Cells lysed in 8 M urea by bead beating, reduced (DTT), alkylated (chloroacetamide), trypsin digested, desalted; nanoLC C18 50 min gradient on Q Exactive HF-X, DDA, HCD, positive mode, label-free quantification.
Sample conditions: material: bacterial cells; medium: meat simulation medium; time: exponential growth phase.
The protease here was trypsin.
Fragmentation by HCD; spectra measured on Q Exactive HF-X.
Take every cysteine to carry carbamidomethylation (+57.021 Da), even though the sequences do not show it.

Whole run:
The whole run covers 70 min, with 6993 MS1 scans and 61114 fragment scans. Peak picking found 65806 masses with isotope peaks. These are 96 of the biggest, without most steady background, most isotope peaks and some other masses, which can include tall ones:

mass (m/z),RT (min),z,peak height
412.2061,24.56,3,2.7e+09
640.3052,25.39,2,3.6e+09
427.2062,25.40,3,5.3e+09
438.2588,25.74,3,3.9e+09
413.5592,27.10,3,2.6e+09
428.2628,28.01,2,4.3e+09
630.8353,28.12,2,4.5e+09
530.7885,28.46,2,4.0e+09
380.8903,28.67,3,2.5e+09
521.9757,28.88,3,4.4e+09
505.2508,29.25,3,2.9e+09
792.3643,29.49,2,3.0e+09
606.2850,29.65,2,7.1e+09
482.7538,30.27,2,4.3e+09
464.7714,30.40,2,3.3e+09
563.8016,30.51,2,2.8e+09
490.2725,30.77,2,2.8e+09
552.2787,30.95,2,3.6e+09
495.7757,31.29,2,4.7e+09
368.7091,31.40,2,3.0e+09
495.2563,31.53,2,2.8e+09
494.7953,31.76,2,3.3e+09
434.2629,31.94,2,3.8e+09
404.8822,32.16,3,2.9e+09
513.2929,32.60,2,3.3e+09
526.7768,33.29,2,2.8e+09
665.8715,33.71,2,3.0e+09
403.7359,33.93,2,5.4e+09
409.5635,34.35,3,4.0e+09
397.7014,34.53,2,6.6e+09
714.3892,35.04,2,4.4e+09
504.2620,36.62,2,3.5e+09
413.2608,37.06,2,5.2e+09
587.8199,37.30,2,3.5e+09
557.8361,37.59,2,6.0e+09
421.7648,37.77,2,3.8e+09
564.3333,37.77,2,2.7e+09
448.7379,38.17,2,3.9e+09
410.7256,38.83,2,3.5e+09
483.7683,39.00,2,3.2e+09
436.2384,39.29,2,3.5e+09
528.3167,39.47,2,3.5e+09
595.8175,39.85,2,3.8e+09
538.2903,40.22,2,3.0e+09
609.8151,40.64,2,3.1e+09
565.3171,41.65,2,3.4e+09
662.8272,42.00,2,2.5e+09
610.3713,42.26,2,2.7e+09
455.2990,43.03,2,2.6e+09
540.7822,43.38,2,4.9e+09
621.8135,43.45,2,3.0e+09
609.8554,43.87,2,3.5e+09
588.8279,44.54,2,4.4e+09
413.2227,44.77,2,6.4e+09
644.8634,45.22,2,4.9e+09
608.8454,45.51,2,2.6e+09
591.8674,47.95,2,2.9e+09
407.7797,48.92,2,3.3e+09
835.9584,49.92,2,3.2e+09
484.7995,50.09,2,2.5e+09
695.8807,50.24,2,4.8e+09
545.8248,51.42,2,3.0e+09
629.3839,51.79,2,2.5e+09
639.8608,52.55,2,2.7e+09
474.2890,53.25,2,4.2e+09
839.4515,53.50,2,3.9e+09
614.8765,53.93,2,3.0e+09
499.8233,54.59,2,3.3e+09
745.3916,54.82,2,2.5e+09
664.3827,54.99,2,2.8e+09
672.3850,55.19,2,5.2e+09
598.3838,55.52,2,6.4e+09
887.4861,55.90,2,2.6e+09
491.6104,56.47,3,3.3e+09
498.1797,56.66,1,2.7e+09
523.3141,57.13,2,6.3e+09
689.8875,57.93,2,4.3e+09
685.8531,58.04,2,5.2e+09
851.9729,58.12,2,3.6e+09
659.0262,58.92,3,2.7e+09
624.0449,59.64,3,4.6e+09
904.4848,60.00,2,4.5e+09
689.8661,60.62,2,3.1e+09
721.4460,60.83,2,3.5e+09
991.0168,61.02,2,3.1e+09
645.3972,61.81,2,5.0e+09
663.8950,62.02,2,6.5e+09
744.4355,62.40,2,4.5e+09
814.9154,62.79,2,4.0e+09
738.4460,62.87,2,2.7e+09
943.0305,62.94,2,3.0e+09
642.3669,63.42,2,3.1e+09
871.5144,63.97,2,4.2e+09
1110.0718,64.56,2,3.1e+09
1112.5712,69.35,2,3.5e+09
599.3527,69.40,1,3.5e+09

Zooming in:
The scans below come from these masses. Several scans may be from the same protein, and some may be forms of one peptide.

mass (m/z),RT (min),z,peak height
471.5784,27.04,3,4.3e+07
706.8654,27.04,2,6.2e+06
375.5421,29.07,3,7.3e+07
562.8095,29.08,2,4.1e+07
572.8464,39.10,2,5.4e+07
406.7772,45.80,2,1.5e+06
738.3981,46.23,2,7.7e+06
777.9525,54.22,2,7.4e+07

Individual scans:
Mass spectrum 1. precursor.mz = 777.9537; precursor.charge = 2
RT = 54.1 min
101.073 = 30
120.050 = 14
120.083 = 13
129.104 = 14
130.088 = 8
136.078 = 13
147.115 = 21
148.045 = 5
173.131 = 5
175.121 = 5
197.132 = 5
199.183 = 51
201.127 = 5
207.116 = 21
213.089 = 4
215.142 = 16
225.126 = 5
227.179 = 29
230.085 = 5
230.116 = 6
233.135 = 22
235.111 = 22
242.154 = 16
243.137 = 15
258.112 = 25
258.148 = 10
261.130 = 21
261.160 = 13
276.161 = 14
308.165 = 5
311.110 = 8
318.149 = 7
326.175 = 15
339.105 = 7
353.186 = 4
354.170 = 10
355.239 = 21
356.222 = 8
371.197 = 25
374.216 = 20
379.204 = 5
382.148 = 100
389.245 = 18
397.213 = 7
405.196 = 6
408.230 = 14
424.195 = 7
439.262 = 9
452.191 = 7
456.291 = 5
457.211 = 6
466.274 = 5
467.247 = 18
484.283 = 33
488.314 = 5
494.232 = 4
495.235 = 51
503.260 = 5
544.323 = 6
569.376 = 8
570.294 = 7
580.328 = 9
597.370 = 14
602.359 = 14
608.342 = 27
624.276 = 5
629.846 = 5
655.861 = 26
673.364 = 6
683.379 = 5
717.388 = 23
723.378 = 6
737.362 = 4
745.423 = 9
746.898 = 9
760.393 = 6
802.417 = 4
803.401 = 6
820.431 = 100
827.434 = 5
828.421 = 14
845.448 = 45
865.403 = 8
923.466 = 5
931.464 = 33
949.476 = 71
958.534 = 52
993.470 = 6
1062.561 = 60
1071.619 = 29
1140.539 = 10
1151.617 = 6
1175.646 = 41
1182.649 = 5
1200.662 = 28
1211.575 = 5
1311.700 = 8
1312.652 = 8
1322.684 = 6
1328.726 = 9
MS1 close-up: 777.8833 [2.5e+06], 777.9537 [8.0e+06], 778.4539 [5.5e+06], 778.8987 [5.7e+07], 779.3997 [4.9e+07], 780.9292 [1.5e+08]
Interpreted peaks:
  147.115 y1
  276.161 y2
  389.245 y3
  488.314 y4
  602.359 y5
  717.388 y6
  845.448 y7
  958.534 y8
  1071.619 y9
  1200.662 y10
  1328.726 y11
  227.179 b2
  355.239 b3
  484.283 b4
  597.370 b5
  129.104 y1-H2O
  130.088 y1-NH3
  258.148 y2-H2O
  827.434 y7-H2O
  828.421 y7-NH3
  1182.649 y10-H2O
  1311.700 y11-NH3
  655.861 y11-H2O 2+
  466.274 b4-H2O
  199.183 a2
  456.291 a4
  569.376 a5
  353.186 int(LQE-H2O)
  356.222 int(ELI)
  371.197 int(LQE)
  457.211 int(QDNV)
  101.073 immonium Q
Putative IDs:
- LLQELIQDNVIEK (prob. 0.99)
Apparently also in the isolation window: AYM(ox)LIEPDLSFNK (2+), giving b2 235.111, y2 261.160, b3 382.148, y3 408.230, b4 495.235, y6 723.378, b6 737.362, y7 820.431, y8 949.476, y9 1062.561, y10 1175.646, y11 1322.684

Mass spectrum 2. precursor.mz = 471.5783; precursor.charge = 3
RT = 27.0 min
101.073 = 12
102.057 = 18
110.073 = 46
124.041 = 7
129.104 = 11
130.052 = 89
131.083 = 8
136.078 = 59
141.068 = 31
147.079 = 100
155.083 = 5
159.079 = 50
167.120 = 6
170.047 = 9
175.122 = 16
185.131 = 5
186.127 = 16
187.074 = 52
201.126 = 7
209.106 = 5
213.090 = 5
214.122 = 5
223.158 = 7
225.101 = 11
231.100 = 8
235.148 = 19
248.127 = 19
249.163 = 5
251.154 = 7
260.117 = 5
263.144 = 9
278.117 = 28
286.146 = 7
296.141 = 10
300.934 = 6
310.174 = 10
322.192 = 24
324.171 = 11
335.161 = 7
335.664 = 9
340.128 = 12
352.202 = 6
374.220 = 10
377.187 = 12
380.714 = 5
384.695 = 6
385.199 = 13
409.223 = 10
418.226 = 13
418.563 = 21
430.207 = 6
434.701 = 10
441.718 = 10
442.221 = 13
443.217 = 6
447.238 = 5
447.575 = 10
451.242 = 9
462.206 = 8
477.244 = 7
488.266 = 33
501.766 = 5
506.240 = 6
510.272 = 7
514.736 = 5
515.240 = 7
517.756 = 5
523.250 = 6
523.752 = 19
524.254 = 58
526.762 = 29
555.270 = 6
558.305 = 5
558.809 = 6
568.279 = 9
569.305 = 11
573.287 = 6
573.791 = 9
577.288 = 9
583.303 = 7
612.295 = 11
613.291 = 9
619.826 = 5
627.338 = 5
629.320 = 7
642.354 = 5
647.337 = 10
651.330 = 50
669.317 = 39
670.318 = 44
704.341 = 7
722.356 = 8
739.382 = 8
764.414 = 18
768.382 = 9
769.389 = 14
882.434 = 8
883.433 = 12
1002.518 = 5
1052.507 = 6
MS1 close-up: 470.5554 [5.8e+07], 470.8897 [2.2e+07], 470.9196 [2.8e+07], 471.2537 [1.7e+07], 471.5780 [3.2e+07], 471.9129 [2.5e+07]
Interpreted peaks:
  147.079 y1
  248.127 y2
  185.131 b2
  322.192 b3
  409.223 b4
  524.254 b5
  722.356 b7
  1052.507 b10
  526.762 b10 2+
  583.303 b11 2+
  130.052 y1-NH3
  231.100 y2-NH3
  167.120 b2-H2O
  506.240 b5-H2O
  704.341 b7-H2O
  517.756 b10-H2O 2+
  296.141 int(AHS)
  340.128 int(HSD)
  642.354 int(PTKSDI)
  101.073 immonium Q
  110.073 immonium H
Putative IDs:
- LAHSDPTKSDITQ (prob. 0.99)

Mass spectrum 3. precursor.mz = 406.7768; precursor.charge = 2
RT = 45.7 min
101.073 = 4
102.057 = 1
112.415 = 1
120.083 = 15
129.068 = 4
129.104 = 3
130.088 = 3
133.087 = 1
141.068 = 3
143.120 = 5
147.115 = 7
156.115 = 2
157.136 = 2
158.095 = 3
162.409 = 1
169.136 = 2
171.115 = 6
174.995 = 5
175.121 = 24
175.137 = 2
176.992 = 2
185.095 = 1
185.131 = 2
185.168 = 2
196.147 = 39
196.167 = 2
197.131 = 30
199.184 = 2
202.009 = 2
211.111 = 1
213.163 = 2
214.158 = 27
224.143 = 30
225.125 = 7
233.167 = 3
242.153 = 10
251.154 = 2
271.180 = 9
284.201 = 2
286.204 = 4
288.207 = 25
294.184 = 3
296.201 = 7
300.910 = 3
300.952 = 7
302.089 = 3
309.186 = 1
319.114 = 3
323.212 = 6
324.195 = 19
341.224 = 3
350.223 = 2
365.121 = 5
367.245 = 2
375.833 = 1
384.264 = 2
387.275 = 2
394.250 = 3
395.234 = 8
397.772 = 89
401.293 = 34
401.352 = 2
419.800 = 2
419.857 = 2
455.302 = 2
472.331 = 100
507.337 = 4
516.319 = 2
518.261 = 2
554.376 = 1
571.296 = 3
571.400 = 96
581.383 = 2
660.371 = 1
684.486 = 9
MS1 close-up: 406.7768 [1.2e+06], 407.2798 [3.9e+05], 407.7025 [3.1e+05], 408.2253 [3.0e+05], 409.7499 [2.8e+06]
Interpreted peaks: none made
Putative IDs: no peptide assigned

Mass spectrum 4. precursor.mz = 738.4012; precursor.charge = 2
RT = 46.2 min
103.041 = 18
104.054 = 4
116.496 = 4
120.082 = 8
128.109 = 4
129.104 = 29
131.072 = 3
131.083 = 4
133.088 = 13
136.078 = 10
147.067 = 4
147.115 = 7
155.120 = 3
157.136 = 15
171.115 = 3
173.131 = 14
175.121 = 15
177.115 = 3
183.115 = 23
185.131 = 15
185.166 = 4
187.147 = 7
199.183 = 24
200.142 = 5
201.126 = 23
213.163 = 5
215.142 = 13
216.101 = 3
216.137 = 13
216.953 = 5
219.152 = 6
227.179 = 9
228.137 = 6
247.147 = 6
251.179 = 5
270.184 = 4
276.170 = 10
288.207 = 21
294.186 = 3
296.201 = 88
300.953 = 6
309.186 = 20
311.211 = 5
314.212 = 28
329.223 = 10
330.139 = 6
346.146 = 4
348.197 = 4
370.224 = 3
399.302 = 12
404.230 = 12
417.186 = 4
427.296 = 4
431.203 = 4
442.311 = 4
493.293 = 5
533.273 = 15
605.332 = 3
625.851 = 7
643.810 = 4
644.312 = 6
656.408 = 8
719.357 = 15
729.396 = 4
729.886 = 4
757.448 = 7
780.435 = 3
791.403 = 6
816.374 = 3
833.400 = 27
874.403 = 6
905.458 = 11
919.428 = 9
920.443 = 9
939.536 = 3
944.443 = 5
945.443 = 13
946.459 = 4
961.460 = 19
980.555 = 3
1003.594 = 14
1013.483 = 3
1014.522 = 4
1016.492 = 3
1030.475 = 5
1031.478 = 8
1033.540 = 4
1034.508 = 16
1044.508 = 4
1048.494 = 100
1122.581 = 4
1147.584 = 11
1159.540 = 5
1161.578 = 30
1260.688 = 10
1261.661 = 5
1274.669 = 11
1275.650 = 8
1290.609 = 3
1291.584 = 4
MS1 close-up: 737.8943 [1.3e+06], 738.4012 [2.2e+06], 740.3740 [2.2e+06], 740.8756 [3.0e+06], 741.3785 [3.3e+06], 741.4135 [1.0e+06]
Interpreted peaks:
  175.121 y1
  288.207 y2
  605.332 y5
  905.458 y7
  1034.508 y8
  1147.584 y9
  1260.688 y10
  216.137 b2
  329.223 b3
  442.311 b4
  1016.492 y8-H2O
  311.211 b3-H2O
  729.396 parent-H2O 2+
  729.886 parent-NH3 2+
Putative IDs:
- SKLIENWTTDLR (prob. 0.90)
Apparently also in the isolation window: VTLISQNWEQTR (2+), giving b2 201.126, y2 276.170, b3 314.212, y3 404.230, b4 427.296, y4 533.273, y5 719.357, y6 833.400, y7 961.460, y8 1048.494, y9 1161.578, y10 1274.669

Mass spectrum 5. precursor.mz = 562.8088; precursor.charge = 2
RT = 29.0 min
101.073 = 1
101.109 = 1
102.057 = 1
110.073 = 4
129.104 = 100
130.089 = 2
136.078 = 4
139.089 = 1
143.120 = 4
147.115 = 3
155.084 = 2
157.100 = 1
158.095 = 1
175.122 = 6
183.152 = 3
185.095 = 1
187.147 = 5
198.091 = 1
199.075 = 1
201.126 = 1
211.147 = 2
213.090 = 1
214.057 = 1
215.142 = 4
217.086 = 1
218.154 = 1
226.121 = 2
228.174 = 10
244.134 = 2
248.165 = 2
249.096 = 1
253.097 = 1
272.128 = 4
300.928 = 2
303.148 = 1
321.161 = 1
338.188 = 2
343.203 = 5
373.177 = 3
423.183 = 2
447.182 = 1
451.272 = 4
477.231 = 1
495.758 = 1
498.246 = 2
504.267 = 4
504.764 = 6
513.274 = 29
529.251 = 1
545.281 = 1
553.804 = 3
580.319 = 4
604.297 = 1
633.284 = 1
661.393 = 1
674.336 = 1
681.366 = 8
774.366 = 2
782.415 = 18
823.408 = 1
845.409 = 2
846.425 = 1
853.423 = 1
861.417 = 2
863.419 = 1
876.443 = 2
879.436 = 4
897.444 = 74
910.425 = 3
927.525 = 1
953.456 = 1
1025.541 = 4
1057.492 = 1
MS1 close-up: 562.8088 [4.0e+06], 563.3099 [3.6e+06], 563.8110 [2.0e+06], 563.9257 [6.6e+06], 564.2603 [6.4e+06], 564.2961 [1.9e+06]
Interpreted peaks:
  175.122 y1
  338.188 y2
  451.272 y3
  580.319 y4
  681.366 y5
  782.415 y6
  897.444 y7
  1025.541 y8
  513.274 y8 2+
  228.174 b2
  343.203 b3
  158.095 y1-NH3
  321.161 y2-NH3
  879.436 y7-H2O
  504.267 y8-H2O 2+
  504.764 y8-NH3 2+
  211.147 b2-NH3
  553.804 parent-H2O 2+
  199.075 int(DT-H2O)
  217.086 int(DT)
  244.134 int(KD)
  447.182 int(DTTE)
  101.109 immonium K
  102.057 immonium E
  136.078 immonium Y
Putative IDs:
- VKDTTELYR (prob. 0.99)

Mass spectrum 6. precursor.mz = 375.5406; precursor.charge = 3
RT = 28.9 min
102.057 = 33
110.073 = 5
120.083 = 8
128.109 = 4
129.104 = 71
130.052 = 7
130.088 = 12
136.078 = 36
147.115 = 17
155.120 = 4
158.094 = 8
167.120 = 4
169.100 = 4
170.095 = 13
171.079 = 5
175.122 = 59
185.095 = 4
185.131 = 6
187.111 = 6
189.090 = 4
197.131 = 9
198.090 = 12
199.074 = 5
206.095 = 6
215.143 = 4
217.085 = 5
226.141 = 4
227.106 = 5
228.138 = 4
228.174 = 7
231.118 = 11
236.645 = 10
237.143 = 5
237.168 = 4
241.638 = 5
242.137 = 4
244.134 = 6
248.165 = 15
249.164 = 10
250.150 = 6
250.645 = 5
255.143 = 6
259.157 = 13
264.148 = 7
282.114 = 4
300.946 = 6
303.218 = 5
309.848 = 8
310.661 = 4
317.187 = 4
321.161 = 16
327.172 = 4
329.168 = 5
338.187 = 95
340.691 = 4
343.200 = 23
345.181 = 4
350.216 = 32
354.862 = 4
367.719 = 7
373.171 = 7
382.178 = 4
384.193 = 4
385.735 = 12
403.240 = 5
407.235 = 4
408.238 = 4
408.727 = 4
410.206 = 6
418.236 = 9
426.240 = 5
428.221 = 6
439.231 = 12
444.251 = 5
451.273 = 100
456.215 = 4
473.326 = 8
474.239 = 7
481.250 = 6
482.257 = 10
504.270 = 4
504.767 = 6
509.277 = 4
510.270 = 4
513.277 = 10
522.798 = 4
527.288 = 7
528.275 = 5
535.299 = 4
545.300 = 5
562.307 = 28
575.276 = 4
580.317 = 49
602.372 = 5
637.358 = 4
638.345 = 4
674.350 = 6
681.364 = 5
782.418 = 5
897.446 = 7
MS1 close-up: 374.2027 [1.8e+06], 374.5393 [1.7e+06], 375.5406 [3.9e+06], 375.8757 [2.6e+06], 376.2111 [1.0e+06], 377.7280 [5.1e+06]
Same neutral mass as scan 5, in a different charge state and at about the same time. The peaks in common include scan 5's y1, y2, y3, y4, y5, y6, y7 and y8 2+.
Interpreted peaks:
  175.122 y1
  338.187 y2
  451.273 y3
  226.141 y3 2+
  580.317 y4
  681.364 y5
  782.418 y6
  897.446 y7
  513.277 y8 2+
  228.174 b2
  343.200 b3
  444.251 b4
  545.300 b5
  674.350 b6
  158.094 y1-NH3
  321.161 y2-NH3
  562.307 y4-H2O
  504.270 y8-H2O 2+
  426.240 b4-H2O
  527.288 b5-H2O
  528.275 b5-NH3
  264.148 b5-H2O 2+
  189.090 int(DT-CO)
  199.074 int(DT-H2O)
  217.085 int(DT)
  244.134 int(KD)
  327.172 int(KDT-H2O)
  345.181 int(KDT)
  102.057 immonium E
  136.078 immonium Y
Putative IDs:
- VKDTTELYR (prob. 0.99)

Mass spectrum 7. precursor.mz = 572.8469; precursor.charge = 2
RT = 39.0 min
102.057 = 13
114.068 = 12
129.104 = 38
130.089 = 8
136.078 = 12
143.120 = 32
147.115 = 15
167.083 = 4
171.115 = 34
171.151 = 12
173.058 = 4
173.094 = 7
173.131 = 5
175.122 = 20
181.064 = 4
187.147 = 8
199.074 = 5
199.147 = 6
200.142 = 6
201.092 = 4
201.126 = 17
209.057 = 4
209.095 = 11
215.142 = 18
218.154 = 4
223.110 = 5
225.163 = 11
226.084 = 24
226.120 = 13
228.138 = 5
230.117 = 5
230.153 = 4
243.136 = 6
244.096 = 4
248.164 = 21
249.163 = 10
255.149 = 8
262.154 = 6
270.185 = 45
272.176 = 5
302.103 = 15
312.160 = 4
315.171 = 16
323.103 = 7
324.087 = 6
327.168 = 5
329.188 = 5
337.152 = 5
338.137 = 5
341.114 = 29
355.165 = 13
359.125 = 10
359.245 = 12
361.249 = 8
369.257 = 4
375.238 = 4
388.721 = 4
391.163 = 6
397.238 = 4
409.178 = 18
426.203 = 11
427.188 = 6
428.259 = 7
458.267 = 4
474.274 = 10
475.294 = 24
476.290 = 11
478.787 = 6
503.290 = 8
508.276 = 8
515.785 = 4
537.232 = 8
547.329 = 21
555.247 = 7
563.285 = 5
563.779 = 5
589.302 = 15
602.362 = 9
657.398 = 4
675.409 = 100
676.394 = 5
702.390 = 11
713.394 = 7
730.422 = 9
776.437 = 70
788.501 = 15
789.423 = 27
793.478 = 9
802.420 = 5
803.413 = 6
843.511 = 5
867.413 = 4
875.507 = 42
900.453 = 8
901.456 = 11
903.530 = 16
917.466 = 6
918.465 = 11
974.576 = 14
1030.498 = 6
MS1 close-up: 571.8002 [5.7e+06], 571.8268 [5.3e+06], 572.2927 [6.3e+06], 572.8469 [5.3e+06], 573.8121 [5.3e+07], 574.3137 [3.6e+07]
Interpreted peaks:
  175.122 y1
  262.154 y2
  375.238 y3
  476.290 y4
  547.329 y5
  776.437 y7
  388.721 y7 2+
  875.507 y8
  974.576 y9
  171.115 b2
  270.185 b3
  369.257 b4
  478.787 y9-H2O 2+
  143.120 a2
  329.188 int(VTQ)
  428.259 int(VVTQ)
Putative IDs:
- GIVVTQATISR (prob. 0.99)

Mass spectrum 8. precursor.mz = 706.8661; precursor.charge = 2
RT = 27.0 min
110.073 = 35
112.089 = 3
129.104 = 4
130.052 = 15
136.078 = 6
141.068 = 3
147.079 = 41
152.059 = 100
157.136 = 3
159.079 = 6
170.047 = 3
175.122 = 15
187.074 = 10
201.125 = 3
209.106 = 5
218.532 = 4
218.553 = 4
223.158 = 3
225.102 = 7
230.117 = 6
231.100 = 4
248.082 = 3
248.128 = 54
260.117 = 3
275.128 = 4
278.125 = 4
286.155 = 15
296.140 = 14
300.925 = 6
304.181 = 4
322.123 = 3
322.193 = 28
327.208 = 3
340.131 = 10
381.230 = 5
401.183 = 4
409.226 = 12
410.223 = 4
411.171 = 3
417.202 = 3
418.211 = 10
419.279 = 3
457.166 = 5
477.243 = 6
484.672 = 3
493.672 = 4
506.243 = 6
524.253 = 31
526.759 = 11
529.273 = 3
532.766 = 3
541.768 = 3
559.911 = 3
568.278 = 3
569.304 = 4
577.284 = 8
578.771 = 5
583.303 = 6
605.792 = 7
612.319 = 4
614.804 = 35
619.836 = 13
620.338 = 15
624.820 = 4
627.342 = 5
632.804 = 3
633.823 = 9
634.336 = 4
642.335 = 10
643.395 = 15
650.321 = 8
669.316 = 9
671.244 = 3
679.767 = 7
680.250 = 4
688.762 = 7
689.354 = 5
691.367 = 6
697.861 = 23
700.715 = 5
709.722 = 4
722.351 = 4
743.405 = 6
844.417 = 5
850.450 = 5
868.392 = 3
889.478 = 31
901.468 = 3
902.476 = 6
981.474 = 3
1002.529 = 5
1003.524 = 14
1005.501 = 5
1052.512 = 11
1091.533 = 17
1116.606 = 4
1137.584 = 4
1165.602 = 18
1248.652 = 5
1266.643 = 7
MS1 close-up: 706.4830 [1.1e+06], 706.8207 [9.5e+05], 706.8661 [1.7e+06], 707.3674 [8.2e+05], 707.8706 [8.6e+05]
The same neutral mass as scan 2, at another charge and at about the same time. Recurring here: that scan's b4, b5, b7, b10, b10 2+, b11 2+, y1 and y2.
Interpreted peaks:
  147.079 y1
  248.128 y2
  691.367 y6
  889.478 y8
  1091.533 y10
  614.804 y11 2+
  650.321 y12 2+
  322.193 b3
  409.226 b4
  524.253 b5
  722.351 b7
  850.450 b8
  1052.512 b10
  526.759 b10 2+
  1165.602 b11
  583.303 b11 2+
  1266.643 b12
  633.823 b12 2+
  130.052 y1-NH3
  230.117 y2-H2O
  231.100 y2-NH3
  605.792 y11-H2O 2+
  304.181 b3-H2O
  506.243 b5-H2O
  1248.652 b12-H2O
  624.820 b12-H2O 2+
  157.136 a2
  381.230 a4
  697.861 parent-H2O 2+
  209.106 int(AH)
  225.102 int(HS)
  296.140 int(AHS)
  327.208 int(PTK)
  340.131 int(HSD)
  417.202 int(SDIT)
  110.073 immonium H
Putative IDs:
- LAHSDPTKSDITQ (prob. 0.99)

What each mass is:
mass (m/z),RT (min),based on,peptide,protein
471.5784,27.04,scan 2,LAHSDPTKSDITQ,Phosphatidylglycerophosphatase A (A0A5F0MU74)
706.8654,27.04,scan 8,LAHSDPTKSDITQ,Phosphatidylglycerophosphatase A (A0A5F0MU74)
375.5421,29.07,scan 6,VKDTTELYR,Phosphatidylglycerophosphatase A (A0A5F0MU74)
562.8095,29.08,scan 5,VKDTTELYR,Phosphatidylglycerophosphatase A (A0A5F0MU74)
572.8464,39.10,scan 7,GIVVTQATISR,argR
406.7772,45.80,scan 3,unlabelled,-
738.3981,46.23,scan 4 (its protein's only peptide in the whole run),SKLIENWTTDLR,Sucrose-6-phosphate hydrolase (A0AAW8R8E1) (rests on one peptide)
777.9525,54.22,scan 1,LLQELIQDNVIEK,argR

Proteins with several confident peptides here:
- Scans 1 and 7: 2 peptides of Arginine repressor (argR, A0A2R8A272). These scans cover residues 9-21 and 33-43 of its 149 residues.
- Scans 2, 5, 6 and 8: 2 peptides of Phosphatidylglycerophosphatase A (CKN69_05310, A0A5F0MU74). These scans cover residues 4-12 and 158-170 of its 170 residues.